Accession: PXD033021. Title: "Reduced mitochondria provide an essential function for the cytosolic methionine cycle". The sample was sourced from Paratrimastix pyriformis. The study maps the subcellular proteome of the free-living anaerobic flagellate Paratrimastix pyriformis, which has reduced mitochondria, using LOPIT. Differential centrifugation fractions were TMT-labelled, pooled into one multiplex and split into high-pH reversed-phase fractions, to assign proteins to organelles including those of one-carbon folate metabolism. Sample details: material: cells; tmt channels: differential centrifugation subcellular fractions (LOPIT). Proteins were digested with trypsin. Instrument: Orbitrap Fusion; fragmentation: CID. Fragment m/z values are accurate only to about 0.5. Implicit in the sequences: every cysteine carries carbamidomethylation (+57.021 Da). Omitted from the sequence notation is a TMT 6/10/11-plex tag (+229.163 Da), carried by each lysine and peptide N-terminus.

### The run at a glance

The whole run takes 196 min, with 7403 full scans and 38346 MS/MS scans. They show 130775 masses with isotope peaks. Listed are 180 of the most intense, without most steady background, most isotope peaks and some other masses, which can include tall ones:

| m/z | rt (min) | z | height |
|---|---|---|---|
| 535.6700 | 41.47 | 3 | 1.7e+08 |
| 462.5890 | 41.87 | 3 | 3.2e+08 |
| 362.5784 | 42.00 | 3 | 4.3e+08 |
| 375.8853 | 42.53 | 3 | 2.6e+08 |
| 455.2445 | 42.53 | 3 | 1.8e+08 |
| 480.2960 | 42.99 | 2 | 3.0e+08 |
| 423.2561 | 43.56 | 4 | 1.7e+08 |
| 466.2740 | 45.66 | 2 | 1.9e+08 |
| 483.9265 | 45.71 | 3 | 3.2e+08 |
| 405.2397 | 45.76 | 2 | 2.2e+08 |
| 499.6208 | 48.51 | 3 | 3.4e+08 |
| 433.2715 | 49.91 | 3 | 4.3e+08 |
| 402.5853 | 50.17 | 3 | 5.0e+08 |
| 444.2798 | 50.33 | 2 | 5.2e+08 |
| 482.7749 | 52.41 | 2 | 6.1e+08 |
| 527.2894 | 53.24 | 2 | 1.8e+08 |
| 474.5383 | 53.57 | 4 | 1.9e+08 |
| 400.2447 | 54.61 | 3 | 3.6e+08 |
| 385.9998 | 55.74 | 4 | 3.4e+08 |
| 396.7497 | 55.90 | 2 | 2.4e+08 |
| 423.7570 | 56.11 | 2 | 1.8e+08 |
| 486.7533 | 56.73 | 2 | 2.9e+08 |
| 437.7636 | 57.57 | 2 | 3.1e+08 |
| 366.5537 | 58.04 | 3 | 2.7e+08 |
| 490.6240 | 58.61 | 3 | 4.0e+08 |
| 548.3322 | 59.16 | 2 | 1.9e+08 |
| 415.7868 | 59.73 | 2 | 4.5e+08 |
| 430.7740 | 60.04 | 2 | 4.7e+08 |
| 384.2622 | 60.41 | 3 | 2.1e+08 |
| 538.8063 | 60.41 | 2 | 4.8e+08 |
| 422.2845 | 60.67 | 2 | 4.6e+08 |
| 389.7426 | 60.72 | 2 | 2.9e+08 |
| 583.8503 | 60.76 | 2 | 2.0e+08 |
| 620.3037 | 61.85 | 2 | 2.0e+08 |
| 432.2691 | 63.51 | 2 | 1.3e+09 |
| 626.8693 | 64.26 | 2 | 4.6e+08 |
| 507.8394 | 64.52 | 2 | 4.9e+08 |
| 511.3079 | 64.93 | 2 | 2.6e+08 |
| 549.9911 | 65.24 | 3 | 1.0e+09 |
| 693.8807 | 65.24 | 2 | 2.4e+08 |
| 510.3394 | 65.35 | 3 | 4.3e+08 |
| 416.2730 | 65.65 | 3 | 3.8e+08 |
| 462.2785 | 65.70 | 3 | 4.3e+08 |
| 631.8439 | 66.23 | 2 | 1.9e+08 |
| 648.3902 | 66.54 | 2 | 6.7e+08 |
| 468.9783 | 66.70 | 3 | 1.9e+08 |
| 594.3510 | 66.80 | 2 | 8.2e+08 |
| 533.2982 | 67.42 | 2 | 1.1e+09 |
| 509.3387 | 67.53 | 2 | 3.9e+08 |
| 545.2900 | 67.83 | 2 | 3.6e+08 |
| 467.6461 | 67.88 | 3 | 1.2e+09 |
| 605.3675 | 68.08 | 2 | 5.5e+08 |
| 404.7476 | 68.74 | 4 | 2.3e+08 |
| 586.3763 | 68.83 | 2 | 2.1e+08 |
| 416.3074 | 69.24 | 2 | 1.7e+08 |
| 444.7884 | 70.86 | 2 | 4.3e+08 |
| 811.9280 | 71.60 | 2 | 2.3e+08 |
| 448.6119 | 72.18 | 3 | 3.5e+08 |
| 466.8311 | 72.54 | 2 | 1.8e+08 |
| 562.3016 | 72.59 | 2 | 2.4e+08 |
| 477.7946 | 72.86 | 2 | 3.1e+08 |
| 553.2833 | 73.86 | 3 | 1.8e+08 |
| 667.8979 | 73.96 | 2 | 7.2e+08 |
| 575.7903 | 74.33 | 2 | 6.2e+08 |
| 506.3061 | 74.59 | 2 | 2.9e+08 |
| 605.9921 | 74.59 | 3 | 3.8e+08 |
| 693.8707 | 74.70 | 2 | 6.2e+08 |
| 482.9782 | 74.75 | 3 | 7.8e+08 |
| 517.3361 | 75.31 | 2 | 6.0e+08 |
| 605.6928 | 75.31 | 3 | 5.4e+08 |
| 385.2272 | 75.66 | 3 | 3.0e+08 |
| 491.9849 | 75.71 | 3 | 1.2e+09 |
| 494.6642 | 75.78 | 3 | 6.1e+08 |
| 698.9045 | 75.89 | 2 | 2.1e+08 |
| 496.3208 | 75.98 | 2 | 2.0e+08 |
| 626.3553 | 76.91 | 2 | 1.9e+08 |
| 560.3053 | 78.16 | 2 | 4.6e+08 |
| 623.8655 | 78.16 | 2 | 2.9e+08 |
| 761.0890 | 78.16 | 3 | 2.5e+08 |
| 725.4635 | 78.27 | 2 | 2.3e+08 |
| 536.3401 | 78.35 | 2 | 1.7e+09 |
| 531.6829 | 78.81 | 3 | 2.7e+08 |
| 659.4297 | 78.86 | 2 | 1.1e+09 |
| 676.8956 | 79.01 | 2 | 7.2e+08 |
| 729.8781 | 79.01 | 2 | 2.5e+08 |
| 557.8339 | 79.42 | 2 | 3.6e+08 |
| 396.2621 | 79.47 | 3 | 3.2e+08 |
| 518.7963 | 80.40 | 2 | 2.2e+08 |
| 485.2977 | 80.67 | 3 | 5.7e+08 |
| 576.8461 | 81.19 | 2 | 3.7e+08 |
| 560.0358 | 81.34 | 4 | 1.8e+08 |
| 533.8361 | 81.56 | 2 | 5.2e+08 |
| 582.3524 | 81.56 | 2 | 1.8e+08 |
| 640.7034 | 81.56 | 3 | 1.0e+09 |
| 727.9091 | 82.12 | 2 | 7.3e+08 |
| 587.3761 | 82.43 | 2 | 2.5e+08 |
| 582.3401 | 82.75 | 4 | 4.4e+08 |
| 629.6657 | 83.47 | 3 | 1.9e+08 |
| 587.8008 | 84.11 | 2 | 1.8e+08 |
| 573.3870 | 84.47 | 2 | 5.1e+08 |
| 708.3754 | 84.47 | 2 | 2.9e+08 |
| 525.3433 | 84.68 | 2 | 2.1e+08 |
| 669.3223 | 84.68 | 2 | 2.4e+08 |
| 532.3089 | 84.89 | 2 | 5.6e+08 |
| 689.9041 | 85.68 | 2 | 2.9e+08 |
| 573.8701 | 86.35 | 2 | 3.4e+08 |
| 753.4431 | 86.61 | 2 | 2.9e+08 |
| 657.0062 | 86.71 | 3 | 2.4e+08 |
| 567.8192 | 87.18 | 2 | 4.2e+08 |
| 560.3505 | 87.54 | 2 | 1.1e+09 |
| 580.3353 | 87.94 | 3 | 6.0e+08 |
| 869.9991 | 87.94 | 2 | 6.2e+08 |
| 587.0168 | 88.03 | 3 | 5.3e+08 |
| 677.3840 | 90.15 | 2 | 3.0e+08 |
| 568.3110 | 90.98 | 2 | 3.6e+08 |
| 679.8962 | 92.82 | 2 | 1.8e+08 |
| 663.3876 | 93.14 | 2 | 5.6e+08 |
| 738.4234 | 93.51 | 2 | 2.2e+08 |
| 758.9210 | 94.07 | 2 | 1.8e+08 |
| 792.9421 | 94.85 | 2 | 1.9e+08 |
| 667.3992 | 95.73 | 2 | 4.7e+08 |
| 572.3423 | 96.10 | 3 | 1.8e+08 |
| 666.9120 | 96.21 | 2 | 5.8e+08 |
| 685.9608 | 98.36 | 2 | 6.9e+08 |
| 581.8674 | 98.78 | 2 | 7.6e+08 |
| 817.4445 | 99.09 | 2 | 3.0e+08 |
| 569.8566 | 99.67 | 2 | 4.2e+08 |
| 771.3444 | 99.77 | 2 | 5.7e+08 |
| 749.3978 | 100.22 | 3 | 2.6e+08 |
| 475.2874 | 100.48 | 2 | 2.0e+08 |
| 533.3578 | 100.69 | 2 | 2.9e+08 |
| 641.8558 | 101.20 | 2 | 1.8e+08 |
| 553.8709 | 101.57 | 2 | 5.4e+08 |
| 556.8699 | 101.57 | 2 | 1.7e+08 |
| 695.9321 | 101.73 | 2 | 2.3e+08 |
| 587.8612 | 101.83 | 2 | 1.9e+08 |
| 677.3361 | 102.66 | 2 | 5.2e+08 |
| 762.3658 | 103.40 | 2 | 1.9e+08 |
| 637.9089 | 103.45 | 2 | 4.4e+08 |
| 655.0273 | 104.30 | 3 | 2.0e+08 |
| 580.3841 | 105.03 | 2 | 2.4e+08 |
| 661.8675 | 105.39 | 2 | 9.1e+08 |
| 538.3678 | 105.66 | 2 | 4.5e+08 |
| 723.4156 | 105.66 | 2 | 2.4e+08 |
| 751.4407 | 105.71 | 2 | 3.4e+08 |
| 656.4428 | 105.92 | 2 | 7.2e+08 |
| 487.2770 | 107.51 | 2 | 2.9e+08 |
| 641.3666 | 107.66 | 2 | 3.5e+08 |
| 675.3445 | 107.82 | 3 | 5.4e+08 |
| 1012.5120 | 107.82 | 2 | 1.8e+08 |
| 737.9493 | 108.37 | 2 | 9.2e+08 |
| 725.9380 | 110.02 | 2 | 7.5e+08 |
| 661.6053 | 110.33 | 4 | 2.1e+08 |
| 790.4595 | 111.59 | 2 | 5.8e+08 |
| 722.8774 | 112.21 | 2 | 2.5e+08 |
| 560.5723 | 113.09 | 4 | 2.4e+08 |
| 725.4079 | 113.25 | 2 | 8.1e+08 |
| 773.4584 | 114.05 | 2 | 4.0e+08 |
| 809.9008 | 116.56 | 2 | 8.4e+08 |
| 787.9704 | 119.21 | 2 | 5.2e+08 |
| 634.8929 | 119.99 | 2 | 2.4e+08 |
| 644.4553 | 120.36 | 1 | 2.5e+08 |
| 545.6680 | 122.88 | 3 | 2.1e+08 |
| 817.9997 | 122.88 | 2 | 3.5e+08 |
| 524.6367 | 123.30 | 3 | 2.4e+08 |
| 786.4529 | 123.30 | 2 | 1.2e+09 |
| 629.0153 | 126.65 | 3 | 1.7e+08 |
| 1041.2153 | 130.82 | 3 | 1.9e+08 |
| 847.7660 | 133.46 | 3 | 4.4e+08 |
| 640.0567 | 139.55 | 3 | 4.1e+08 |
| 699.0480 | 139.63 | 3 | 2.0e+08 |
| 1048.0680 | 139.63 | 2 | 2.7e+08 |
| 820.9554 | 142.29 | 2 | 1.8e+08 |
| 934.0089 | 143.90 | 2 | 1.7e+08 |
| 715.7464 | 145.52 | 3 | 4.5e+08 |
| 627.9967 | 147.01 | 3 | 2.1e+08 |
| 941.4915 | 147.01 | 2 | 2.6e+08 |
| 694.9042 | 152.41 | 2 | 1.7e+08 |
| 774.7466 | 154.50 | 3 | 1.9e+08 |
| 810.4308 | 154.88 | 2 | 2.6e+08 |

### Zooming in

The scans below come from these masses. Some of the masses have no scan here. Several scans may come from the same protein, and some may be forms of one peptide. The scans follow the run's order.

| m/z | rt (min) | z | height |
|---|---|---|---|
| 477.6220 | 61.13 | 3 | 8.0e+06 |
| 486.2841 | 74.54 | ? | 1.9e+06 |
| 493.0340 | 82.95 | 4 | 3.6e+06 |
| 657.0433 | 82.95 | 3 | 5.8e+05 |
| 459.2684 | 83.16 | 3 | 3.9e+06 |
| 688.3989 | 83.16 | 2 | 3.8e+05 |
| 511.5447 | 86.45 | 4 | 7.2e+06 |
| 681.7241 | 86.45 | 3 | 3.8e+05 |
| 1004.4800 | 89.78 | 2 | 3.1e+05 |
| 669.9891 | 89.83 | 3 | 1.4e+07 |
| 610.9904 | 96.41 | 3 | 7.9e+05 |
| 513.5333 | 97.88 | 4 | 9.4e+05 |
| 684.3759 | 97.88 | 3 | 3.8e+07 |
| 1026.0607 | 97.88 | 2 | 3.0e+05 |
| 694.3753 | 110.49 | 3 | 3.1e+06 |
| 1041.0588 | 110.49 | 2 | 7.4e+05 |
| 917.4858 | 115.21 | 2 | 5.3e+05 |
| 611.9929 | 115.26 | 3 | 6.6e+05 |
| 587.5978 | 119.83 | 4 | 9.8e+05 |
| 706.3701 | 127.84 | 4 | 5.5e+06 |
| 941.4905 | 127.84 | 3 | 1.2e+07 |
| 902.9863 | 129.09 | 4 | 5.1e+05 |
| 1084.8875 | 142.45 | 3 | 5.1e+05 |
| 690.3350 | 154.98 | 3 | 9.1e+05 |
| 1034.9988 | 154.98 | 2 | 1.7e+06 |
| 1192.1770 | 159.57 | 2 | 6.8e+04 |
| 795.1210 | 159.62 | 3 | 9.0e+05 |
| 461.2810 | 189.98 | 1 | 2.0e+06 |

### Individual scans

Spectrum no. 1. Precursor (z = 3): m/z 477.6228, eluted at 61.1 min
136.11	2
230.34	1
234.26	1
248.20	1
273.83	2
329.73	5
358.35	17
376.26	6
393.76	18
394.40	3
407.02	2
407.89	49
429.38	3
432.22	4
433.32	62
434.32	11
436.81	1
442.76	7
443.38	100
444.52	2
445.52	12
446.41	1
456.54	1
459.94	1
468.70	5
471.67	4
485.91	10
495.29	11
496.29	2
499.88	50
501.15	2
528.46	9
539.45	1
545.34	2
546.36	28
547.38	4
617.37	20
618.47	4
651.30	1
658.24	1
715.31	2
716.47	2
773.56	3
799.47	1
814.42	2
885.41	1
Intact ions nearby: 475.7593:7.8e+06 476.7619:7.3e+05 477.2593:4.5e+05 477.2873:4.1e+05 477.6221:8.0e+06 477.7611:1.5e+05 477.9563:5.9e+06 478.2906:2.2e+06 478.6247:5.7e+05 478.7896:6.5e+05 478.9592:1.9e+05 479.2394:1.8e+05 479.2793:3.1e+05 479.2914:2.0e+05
Fragment assignments:
  329.73 b3++
  376.26 y1
  407.89 b5++
  433.32 y2
  434.32 y2 iso1
  443.38 b6++
  468.70 y7++
  471.67 p-H2O+++
  495.29 b2
  496.29 b2 iso1
  499.88 b7++
  528.46 b8++ or y3-H2O
  546.36 y3
  547.38 y3 iso1
  617.37 y4
  618.47 y4 iso1
  715.31 b4
  773.56 y6
  814.42 b5
Hits:
1. QHYGVALGK (99%)

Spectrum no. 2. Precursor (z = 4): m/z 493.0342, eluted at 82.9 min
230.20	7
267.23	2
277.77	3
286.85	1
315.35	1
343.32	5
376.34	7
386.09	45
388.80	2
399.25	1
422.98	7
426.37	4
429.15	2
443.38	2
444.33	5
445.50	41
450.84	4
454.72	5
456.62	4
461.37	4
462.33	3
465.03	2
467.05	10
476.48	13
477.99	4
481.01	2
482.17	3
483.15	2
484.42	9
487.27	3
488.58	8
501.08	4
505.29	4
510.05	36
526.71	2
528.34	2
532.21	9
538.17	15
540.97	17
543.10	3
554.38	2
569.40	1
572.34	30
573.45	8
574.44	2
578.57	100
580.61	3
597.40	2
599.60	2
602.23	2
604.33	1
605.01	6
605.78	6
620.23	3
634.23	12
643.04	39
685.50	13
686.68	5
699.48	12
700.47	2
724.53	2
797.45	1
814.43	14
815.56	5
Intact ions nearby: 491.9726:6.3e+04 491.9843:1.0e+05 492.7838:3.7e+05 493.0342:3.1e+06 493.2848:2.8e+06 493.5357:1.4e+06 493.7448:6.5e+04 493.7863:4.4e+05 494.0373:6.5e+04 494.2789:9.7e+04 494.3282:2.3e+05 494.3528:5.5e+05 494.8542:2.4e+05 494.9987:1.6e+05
Fragment assignments:
  343.32 b1
  376.34 y1
  386.09 y7+++
  388.80 y4++
  426.37 b2-H2O
  444.33 b2
  445.50 y5++
  476.48 b6++
  505.29 y2
  510.05 y6++
  540.97 b7++
  572.34 b3
  573.45 b3 iso1
  578.57 y7++
  643.04 y8++
  685.50 b4
  686.68 b4 iso1
  699.48 y9++
  814.43 b5 or y11++
Hits:
1. ITQLEHEIRDEK (99%)

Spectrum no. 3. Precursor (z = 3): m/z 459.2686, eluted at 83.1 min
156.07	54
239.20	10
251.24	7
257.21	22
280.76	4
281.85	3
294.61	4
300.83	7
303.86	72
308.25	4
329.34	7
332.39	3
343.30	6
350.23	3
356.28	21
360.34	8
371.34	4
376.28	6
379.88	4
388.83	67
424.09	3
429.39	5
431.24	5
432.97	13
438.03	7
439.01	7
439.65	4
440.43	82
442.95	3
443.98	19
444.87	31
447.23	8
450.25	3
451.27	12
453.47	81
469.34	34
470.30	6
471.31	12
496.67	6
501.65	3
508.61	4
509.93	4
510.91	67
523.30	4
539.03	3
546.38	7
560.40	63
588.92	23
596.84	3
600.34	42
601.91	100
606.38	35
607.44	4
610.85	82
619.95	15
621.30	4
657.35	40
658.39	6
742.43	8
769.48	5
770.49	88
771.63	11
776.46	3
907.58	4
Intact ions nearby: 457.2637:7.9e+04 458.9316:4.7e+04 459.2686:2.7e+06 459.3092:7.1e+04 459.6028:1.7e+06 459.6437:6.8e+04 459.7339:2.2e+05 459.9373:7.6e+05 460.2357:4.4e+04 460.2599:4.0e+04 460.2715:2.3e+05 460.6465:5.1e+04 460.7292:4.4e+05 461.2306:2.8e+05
Fragment assignments:
  156.07 y1
  239.20 y2-H2O
  257.21 y2
  303.86 y5++
  343.30 b1
  356.28 y3
  360.34 y6++
  388.83 y7++
  451.27 y4-H2O
  469.34 y4
  470.30 y4 iso1
  471.31 b2
  510.91 b7++
  560.40 b8++
  600.34 b3
  601.91 b9-H2O++
  606.38 y5
  607.44 y5 iso1
  610.85 b9++
  657.35 b4
  658.39 b4 iso1
  770.49 b5
  771.63 b5 iso1
  776.46 y7
  907.58 b6
Hits:
1. LQEGLHLVTH (99%)

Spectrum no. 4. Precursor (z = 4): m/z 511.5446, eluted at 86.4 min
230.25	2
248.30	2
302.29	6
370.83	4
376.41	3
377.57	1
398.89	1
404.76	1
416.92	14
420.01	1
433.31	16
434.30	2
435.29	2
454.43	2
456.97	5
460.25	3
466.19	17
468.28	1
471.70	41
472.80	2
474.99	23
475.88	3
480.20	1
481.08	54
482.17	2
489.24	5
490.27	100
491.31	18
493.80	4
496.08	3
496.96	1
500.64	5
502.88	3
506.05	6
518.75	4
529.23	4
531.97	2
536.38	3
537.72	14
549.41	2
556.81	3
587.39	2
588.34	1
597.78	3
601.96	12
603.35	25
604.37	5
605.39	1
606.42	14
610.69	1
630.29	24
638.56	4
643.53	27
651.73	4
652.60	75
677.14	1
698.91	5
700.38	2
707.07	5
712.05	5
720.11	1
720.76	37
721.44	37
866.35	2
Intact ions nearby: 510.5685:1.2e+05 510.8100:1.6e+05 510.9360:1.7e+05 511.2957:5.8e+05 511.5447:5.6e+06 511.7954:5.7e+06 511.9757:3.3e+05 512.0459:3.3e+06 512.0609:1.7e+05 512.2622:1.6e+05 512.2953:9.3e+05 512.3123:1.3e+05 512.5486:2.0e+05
Fragment assignments:
  302.29 y4++
  370.83 y5++
  376.41 y1
  416.92 b5++
  433.31 y2
  434.30 y2 iso1
  481.08 b11+++
  490.27 y3
  491.31 y3 iso1
  536.38 b8++
  537.72 b13+++
  601.96 b9++
  603.35 y4
  604.37 y4 iso1
  606.42 y10++
  643.53 b10-H2O++
  652.60 b10++
  720.76 b11++
Hits:
1. FELGRPAAMTHLGGK (99%)

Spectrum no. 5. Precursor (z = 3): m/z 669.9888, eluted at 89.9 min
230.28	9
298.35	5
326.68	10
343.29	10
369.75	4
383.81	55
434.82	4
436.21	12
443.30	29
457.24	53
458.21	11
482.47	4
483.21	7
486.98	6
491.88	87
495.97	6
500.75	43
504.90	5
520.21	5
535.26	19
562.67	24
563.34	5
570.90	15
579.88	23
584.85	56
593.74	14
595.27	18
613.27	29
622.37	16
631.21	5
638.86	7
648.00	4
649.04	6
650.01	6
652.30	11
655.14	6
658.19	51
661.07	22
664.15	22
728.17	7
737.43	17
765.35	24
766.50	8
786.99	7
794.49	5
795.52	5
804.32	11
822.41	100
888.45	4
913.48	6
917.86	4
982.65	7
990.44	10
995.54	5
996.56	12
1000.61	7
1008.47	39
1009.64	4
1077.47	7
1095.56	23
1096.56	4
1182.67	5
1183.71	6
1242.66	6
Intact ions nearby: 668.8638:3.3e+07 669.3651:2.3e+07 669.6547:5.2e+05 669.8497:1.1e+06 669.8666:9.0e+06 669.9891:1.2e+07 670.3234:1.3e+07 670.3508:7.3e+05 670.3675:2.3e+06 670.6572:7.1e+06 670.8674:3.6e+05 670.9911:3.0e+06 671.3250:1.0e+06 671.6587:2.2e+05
Fragment assignments:
  298.35 b3++
  326.68 b4++
  343.29 b1
  383.81 b5++
  436.21 y3
  457.24 b6++
  491.88 b7-H2O++
  500.75 b7++
  504.90 y8++
  535.26 y4
  584.85 b8-H2O++
  593.74 b8++
  595.27 b3
  652.30 b4
  737.43 b11++
  765.35 y6
  786.99 b12++
  804.32 y7-H2O
  822.41 y7
  913.48 b6
  990.44 y8-H2O
  1000.61 b7
  1008.47 y8
  1009.64 y8 iso1
  1077.47 y9-H2O
  1095.56 y9
  1096.56 y9 iso1
  1242.66 y10
Hits:
1. LDHGNFSWGTEVCTR (99%)

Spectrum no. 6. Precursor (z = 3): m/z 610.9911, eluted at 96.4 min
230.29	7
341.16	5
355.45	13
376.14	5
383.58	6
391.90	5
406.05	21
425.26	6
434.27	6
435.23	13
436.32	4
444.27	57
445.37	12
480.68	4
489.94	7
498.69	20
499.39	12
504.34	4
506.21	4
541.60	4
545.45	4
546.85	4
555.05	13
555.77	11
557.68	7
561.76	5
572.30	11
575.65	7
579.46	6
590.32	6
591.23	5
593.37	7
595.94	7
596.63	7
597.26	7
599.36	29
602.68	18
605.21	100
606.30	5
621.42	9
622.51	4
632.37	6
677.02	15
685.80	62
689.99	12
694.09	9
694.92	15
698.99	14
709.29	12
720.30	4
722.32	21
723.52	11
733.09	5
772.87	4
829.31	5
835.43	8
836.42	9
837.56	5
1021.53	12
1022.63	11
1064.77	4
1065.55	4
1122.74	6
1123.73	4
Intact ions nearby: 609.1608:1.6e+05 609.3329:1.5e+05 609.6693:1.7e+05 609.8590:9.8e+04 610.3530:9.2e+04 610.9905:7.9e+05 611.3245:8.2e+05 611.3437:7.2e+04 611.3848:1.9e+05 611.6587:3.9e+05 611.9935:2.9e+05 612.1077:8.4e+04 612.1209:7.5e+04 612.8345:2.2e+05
Fragment assignments:
  355.45 b4++
  434.27 b6++
  435.23 y3
  436.32 y3 iso1
  444.27 b2
  445.37 b2 iso1
  498.69 b7++
  555.77 b8++
  561.76 y10++
  572.30 b3
  605.21 p-H2O+++
  621.42 y5 or y11-H2O++
  685.80 y12-H2O++ or y12-NH3++
  689.99 b11-H2O++
  698.99 b11++
  709.29 b4
  722.32 y6
  723.52 y6 iso1
  835.43 y7
  1021.53 y9
Hits:
1. VDQHTGELTADFLR (99%)

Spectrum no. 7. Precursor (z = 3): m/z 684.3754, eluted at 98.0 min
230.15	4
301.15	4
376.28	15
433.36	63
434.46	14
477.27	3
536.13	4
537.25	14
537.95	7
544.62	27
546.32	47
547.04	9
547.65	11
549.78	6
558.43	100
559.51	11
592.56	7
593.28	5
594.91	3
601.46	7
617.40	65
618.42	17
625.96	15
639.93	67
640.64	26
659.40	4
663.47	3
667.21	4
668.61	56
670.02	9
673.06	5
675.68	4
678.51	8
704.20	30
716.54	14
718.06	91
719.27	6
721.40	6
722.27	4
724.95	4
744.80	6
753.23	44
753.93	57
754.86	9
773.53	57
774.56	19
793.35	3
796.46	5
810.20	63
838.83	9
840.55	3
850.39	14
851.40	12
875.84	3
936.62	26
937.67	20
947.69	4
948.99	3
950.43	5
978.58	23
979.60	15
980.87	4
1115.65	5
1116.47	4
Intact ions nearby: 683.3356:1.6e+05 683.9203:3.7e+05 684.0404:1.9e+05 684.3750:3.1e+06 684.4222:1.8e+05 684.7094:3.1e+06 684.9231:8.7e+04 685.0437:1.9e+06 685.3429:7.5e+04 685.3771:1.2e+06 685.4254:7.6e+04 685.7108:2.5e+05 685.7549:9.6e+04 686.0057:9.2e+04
Relative to scan 1, the neutral mass is about 620.26 Da heavier. Recurring here: that scan's y1, y2, y3, y4 and y6. Moved by the same mass, divided by the ion's charge: scan 1's b2 to 1115.65 (b7 here), b3++ to 639.93 (b8++ here), b5++ to 718.06 (b10++ here), b6++ to 753.23 (b11++ here), b7++ to 810.20 (b12++ here).
Fragment assignments:
  301.15 b1
  376.28 y1
  433.36 y2
  434.46 y2 iso1
  537.25 y8++
  546.32 y3
  558.43 b7++ or b3
  601.46 y9++
  617.40 y4
  618.42 y4 iso1
  639.93 b8++
  659.40 b9-H2O++
  668.61 b9++
  716.54 y5
  718.06 b10++
  721.40 b4
  753.23 b11++
  773.53 y6
  774.56 y6 iso1
  810.20 b12++
  838.83 b13++
  840.55 y12++
  850.39 b5
  936.62 y7
  978.58 b6
  979.60 b6 iso1
  1115.65 b7
  1116.47 b7 iso1
Hits:
1. AAWYEQHYGVALGK (99%)

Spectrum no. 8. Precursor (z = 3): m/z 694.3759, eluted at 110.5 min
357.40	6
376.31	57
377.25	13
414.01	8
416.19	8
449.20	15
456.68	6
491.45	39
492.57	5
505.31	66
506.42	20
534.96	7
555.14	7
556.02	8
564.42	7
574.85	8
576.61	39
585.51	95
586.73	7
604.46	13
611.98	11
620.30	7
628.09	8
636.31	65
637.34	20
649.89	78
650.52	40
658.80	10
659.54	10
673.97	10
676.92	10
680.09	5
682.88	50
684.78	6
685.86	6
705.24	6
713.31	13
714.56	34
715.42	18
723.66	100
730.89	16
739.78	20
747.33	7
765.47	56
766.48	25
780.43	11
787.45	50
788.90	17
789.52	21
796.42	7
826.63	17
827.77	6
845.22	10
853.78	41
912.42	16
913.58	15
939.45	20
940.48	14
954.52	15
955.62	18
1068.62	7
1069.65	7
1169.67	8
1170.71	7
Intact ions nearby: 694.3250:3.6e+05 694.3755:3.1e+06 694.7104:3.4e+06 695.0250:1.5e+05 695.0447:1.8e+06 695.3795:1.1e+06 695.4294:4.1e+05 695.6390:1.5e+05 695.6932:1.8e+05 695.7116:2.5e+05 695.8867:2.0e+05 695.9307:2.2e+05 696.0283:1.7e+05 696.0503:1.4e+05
Fragment assignments:
  376.31 y1
  377.25 y1 iso1
  456.68 y5++
  505.31 y2
  506.42 y2 iso1
  534.96 b7++
  564.42 y7++
  576.61 b8-H2O++
  585.51 b8++ or b3
  636.31 y3
  637.34 y3 iso1
  649.89 b9-H2O++
  658.80 b9++
  684.78 y9++
  713.31 b4
  714.56 b10-H2O++
  723.66 b10++
  747.33 y4-H2O
  765.47 y4
  766.48 y4 iso1
  788.90 b11++
  826.63 b5
  827.77 b5 iso1
  853.78 b12++
  912.42 y5
  954.52 b6
  1068.62 b7
  1169.67 b8
  1170.71 b8 iso1
Hits:
1. QLNQLQNTFEMEK (99%)

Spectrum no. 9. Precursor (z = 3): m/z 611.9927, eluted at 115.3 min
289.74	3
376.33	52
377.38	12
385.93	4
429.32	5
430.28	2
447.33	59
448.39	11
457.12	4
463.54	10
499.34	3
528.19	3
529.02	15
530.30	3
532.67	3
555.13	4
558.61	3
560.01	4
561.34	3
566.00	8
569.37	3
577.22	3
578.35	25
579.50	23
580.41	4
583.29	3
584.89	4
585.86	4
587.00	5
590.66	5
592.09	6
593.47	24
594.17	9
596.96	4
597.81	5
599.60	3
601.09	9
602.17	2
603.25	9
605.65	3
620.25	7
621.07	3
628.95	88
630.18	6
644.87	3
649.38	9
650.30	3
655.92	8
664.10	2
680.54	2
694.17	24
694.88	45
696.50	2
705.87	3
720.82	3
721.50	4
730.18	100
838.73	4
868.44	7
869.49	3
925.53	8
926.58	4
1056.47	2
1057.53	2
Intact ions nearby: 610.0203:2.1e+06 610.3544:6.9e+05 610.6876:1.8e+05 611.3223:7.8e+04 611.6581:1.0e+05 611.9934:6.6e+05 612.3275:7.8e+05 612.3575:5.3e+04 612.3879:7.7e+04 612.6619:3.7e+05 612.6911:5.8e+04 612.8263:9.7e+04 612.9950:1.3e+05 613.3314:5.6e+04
Fragment assignments:
  376.33 y1
  377.38 y1 iso1
  447.33 y2
  448.39 y2 iso1
  463.54 b6++
  529.02 b7++
  561.34 y3-NH3
  578.35 y3
  593.47 b8++
  603.25 b3-NH3
  628.95 b9++
  649.38 y4
  650.30 y4 iso1
  694.17 b10++
  721.50 b4
  730.18 b11++
  868.44 b5
  869.49 b5 iso1
  925.53 b6
  926.58 b6 iso1
  1056.47 b7
Hits:
1. QVYTFGMEAMAK (99%)

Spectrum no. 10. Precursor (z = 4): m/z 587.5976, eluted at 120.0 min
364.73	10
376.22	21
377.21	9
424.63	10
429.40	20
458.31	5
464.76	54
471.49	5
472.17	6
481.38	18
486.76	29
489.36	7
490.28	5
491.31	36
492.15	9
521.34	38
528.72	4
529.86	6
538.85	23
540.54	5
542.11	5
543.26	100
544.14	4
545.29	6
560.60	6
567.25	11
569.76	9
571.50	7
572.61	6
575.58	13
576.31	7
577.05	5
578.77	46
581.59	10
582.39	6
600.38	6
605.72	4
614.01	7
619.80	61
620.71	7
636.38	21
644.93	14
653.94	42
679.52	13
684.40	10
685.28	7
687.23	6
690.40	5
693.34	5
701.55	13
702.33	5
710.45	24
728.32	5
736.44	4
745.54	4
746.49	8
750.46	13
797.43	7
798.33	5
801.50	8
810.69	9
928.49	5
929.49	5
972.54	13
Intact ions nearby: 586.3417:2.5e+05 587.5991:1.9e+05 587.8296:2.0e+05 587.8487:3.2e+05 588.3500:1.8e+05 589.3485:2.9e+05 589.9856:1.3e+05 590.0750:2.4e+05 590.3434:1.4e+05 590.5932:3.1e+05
Fragment assignments:
  376.22 y1
  464.76 b7++
  481.38 y4++
  491.31 y2
  492.15 y2 iso1
  521.34 b8++
  538.85 y5++
  600.38 b4
  636.38 b10++
  644.93 y7-H2O++
  653.94 y7++
  701.55 y8-H2O++
  710.45 y8++ or b5-H2O
  728.32 b5
  750.46 b12++
  801.50 y10-H2O++
  810.69 y10++
  928.49 b7
Hits:
1. VTGLQEALETDLKDK (99%)

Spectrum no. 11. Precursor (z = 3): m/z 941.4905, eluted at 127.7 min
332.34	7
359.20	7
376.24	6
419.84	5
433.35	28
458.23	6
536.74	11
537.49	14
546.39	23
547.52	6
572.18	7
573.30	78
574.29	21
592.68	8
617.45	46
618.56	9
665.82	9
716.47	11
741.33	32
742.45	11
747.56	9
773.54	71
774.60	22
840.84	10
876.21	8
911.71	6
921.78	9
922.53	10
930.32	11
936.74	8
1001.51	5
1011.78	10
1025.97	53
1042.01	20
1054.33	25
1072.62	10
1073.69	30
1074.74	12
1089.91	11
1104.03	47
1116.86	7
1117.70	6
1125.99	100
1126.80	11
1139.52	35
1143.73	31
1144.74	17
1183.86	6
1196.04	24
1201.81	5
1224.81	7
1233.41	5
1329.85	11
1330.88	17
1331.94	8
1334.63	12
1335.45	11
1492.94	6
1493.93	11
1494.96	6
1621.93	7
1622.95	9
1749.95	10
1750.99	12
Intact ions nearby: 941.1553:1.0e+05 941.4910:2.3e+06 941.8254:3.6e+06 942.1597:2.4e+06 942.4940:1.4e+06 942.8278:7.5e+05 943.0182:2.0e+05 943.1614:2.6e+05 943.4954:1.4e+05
Compared with scan 7, the neutral mass is about 771.35 Da heavier. Recurring here: scan 7's y2, y3, y4, y5, y6, y7, y8++ and y12++. Moved by the same mass, divided by the ion's charge: scan 7's b1 to 1072.62 (b8 here), b4 to 1492.94 (b11 here), b5 to 1621.93 (b12 here), b6 to 1749.95 (b13 here), b8++ to 1025.97 (b15++ here).
Fragment assignments:
  359.20 b1
  376.24 y1
  419.84 b6++
  433.35 y2
  458.23 b2
  537.49 y8++
  546.39 y3
  547.52 y3 iso1
  573.30 b3
  574.29 b3 iso1
  617.45 y4
  618.56 y4 iso1
  665.82 y10++ or b10++
  716.47 y5
  741.33 b5
  742.45 b5 iso1
  747.56 y11++
  773.54 y6
  774.60 y6 iso1
  840.84 y12++
  876.21 y13++
  911.71 y14++
  936.74 y7
  1001.51 b7
  1025.97 b15++
  1042.01 y16++
  1054.33 b16++
  1072.62 b8
  1073.69 y8
  1074.74 y8 iso1
  1104.03 b17++
  1125.99 y18++
  1139.52 b18++
  1143.73 b9
  1144.74 b9 iso1
  1196.04 b19++
  1201.81 y9
  1330.88 y10
  1331.94 y10 iso1
  1492.94 b11
  1493.93 y11
  1494.96 y11 iso1
  1621.93 b12
  1622.95 b12 iso1
  1749.95 b13
  1750.99 y13
Hits:
1. EVDPAPYAAWYEQHYGVALGK (99%)

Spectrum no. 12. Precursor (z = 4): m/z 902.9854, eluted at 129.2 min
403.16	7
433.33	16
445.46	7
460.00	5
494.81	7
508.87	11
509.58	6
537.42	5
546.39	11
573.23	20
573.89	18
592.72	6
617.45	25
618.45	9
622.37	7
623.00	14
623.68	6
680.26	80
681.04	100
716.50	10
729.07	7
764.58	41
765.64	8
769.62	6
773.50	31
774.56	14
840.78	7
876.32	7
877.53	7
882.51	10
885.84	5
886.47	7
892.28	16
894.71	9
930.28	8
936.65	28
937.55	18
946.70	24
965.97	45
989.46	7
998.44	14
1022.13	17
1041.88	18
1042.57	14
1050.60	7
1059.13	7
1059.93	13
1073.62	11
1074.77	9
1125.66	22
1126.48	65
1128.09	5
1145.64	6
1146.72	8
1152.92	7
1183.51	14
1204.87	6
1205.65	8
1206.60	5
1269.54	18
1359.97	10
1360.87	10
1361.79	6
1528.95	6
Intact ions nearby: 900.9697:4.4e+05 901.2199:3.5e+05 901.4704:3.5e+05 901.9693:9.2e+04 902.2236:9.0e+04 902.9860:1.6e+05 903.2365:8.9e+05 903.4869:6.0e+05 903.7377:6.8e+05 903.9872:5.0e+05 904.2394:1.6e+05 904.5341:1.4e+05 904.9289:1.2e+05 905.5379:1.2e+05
Relative to scan 11, the neutral mass is about 786.46 Da heavier. Shared peaks include scan 11's y4, y5, y6, y7, y8, y8++, y16++ and y18++. Moved by the same mass: that scan's b1 to 1145.64 (b6 here).
Fragment assignments:
  433.33 y2
  508.87 b5++
  537.42 y8++
  546.39 y3
  573.23 b6++
  617.45 y4
  618.45 y4 iso1
  623.00 b7++
  680.26 b8++
  716.50 y5
  729.07 b9++
  764.58 b10++
  773.50 y6
  774.56 y6 iso1
  894.71 b12++
  936.65 y7
  937.55 y7 iso1
  965.97 b14++
  998.44 b22+++
  1022.13 b23+++
  1041.88 y16++
  1059.93 b24+++
  1073.62 y8
  1074.77 y8 iso1
  1125.66 y18++
  1145.64 b6
  1183.51 y19++
  1204.87 b17++
Hits:
1. KGCIVEVDPAPYAAWYEQHYGVALGK (99%)

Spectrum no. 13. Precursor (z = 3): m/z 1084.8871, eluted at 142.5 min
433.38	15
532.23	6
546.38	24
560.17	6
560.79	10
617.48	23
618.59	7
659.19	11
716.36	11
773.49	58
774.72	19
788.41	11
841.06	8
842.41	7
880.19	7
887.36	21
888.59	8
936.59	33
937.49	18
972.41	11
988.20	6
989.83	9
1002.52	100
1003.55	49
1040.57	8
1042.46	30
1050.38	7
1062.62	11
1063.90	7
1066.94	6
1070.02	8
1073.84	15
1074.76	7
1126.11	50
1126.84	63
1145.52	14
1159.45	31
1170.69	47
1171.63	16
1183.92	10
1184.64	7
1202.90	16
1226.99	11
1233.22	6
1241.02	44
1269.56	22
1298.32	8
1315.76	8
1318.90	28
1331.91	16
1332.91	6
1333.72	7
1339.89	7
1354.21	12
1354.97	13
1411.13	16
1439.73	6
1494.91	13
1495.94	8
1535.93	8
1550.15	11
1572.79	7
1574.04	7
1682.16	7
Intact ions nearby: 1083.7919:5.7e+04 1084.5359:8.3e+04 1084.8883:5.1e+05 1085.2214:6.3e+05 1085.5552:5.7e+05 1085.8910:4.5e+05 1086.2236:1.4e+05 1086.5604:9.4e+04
Compared with scan 12, the neutral mass is about 356.27 Da lighter. Recurring here: scan 12's y3, y4, y5, y6, y7, y8, y18++ and y19++.
Fragment assignments:
  433.38 y2
  546.38 y3
  617.48 y4
  618.59 y4 iso1
  716.36 y5
  773.49 y6
  788.41 b5
  841.06 y12++
  880.19 b14++
  887.36 b6
  936.59 y7
  937.49 y7 iso1
  989.83 y24+++
  1002.52 b7
  1003.55 b7 iso1
  1042.46 y16++
  1073.84 y8
  1074.76 y8 iso1
  1126.11 y18++
  1159.45 b18++
  1170.69 b9
  1171.63 b9 iso1
  1183.92 y19++
  1184.64 y9-H2O
  1202.90 y9
  1233.22 y20++
  1241.02 b19++
  1269.56 b20++
  1318.90 b21++
  1331.91 y10
  1332.91 y10 iso1
  1354.21 b22++
  1411.13 b23++
  1494.91 y11
  1495.94 y11 iso1
  1572.79 b13
Hits:
1. GCIVEVDPAPYAAWYEQ(deam)HYGVALGK (95%)

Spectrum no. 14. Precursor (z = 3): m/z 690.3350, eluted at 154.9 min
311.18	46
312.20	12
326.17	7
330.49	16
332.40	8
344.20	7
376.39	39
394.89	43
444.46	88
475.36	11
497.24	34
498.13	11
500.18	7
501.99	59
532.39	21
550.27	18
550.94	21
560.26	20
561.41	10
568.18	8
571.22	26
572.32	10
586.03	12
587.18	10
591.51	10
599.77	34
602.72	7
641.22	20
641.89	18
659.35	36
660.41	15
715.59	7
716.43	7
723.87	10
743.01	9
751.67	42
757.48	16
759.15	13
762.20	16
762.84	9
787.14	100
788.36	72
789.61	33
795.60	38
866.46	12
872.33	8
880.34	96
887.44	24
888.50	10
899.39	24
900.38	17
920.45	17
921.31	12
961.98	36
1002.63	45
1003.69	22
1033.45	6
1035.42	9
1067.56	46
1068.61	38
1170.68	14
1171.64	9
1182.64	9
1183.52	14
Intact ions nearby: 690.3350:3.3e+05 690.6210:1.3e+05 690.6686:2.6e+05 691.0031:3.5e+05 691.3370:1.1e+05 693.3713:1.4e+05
Relative to scan 13, the neutral mass is about 1183.66 Da lighter. Recurring here: that scan's b6, b7, b9 and b14++. Shifted by that mass: that scan's y11 to 311.18 (y2 here).
Fragment assignments:
  311.18 y2
  497.24 y3
  498.13 y3 iso1
  532.39 a3
  550.27 b8++ or y4-H2O
  560.26 b3
  568.18 y4
  586.03 b9++
  659.35 b4
  660.41 b4 iso1
  751.67 b12++
  787.14 b13++
  880.34 b14++
  887.44 b6
  888.50 b6 iso1
  899.39 y7
  900.38 y7 iso1
  1002.63 b7
  1003.69 b7 iso1
  1067.56 y9
  1068.61 y9 iso1
  1170.68 b9
  1171.64 b9 iso1
  1182.64 y10
Hits:
1. GCIVEVDPAPYAAWYE (99%)

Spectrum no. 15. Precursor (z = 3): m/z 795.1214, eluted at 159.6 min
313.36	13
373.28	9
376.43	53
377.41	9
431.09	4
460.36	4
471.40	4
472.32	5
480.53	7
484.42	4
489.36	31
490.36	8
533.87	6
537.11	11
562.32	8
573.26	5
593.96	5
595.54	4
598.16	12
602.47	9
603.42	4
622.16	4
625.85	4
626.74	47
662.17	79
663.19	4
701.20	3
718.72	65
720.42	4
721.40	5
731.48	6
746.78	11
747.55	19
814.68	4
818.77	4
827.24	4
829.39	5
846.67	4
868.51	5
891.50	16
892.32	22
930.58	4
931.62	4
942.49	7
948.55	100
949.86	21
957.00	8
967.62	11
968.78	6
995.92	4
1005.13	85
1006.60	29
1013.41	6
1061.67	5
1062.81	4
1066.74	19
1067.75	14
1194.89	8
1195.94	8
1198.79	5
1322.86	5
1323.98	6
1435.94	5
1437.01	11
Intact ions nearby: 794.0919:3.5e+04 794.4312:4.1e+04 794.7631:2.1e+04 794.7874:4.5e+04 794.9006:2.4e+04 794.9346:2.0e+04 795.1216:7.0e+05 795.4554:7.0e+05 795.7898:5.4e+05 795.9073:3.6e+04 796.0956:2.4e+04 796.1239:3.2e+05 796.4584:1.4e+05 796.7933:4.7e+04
Fragment assignments:
  376.43 y1
  377.41 y1 iso1
  472.32 y2-NH3
  489.36 y2
  490.36 y2 iso1
  595.54 y9++
  598.16 b9++
  602.47 y3
  603.42 y3 iso1
  626.74 b10++
  662.17 b11++
  718.72 b12++
  721.40 b4
  731.48 y4
  746.78 b13++
  827.24 b14++
  868.51 b5
  891.50 y5 or b15++
  930.58 y6-H2O
  931.62 y6-NH3
  948.55 y6
  957.00 y16++
  967.62 b6
  968.78 b6 iso1
  1061.67 y7
  1062.81 y7 iso1
  1066.74 b7
  1067.75 b7 iso1
  1194.89 b9
  1322.86 b11
  1435.94 b12
Hits:
1. QLSYFVVGAGAIGCELLK (99%)

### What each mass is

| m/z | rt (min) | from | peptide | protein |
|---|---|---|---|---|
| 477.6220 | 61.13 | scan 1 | QHYGVALGK | 40S ribosomal protein S8 (A0ABQ8UH82) |
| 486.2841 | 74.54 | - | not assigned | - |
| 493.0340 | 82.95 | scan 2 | ITQLEHEIRDEK | Ubiquitin-activating enzyme E1 1 (A0ABQ8UDI7) |
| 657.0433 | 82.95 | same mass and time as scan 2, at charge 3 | ITQLEHEIRDEK | Ubiquitin-activating enzyme E1 1 (A0ABQ8UDI7) |
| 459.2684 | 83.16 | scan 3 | LQEGLHLVTH | Ubiquitin-activating enzyme E1 1 (A0ABQ8UDI7) |
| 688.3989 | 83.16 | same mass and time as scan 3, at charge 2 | LQEGLHLVTH | Ubiquitin-activating enzyme E1 1 (A0ABQ8UDI7) |
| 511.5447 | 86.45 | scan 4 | FELGRPAAMTHLGGK | 40S ribosomal protein S8 (A0ABQ8UH82) |
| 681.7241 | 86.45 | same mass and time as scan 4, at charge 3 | FELGRPAAMTHLGGK | 40S ribosomal protein S8 (A0ABQ8UH82) |
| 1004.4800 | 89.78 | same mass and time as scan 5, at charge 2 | LDHGNFSWGTEVCTR | 40S ribosomal protein S8 (A0ABQ8UH82) |
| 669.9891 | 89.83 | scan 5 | LDHGNFSWGTEVCTR | 40S ribosomal protein S8 (A0ABQ8UH82) |
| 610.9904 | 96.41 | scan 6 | VDQHTGELTADFLR | Ubiquitin-activating enzyme E1 1 (A0ABQ8UDI7) |
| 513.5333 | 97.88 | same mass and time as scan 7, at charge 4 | AAWYEQHYGVALGK | 40S ribosomal protein S8 (A0ABQ8UH82) |
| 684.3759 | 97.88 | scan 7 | AAWYEQHYGVALGK | 40S ribosomal protein S8 (A0ABQ8UH82) |
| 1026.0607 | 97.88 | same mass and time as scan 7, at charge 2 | AAWYEQHYGVALGK | 40S ribosomal protein S8 (A0ABQ8UH82) |
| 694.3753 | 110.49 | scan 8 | QLNQLQNTFEMEK | Ubiquitin-activating enzyme E1 1 (A0ABQ8UDI7) |
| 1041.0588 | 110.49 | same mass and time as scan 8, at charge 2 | QLNQLQNTFEMEK | Ubiquitin-activating enzyme E1 1 (A0ABQ8UDI7) |
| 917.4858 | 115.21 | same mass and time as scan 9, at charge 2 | QVYTFGMEAMAK | Ubiquitin-activating enzyme E1 1 (A0ABQ8UDI7) |
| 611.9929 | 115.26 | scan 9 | QVYTFGMEAMAK | Ubiquitin-activating enzyme E1 1 (A0ABQ8UDI7) |
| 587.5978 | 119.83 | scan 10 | VTGLQEALETDLKDK | Ubiquitin-activating enzyme E1 1 (A0ABQ8UDI7) |
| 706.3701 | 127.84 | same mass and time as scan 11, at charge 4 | EVDPAPYAAWYEQHYGVALGK | 40S ribosomal protein S8 (A0ABQ8UH82) |
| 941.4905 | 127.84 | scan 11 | EVDPAPYAAWYEQHYGVALGK | 40S ribosomal protein S8 (A0ABQ8UH82) |
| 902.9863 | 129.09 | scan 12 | KGCIVEVDPAPYAAWYEQHYGVALGK | 40S ribosomal protein S8 (A0ABQ8UH82) |
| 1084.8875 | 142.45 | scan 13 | GCIVEVDPAPYAAWYEQ(deam)HYGVALGK | 40S ribosomal protein S8 (A0ABQ8UH82) |
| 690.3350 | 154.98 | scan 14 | GCIVEVDPAPYAAWYE | 40S ribosomal protein S8 (A0ABQ8UH82) |
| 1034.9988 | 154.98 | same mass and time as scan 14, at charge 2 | GCIVEVDPAPYAAWYE | 40S ribosomal protein S8 (A0ABQ8UH82) |
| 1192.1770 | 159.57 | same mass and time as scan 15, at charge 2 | QLSYFVVGAGAIGCELLK | Ubiquitin-activating enzyme E1 1 (A0ABQ8UDI7) |
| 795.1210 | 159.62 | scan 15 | QLSYFVVGAGAIGCELLK | Ubiquitin-activating enzyme E1 1 (A0ABQ8UDI7) |
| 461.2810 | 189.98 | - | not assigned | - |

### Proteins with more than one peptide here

- Scans 1, 4, 5, 7, 11, 12, 13 and 14: 8 peptides of 40S ribosomal protein S8 (PAPYR_8712, A0ABQ8UH82). These scans cover residues 27-41, 60-74 and 98-123 of its 214 residues.
- Scans 2, 3, 6, 8, 9, 10 and 15: 7 peptides of Ubiquitin-activating enzyme E1 1 (PAPYR_7259, A0ABQ8UDI7). These scans cover residues 24-35, 110-123, 523-540, 1215-1229, 1244-1255, 1272-1284 and 1381-1390 of its 1390 residues.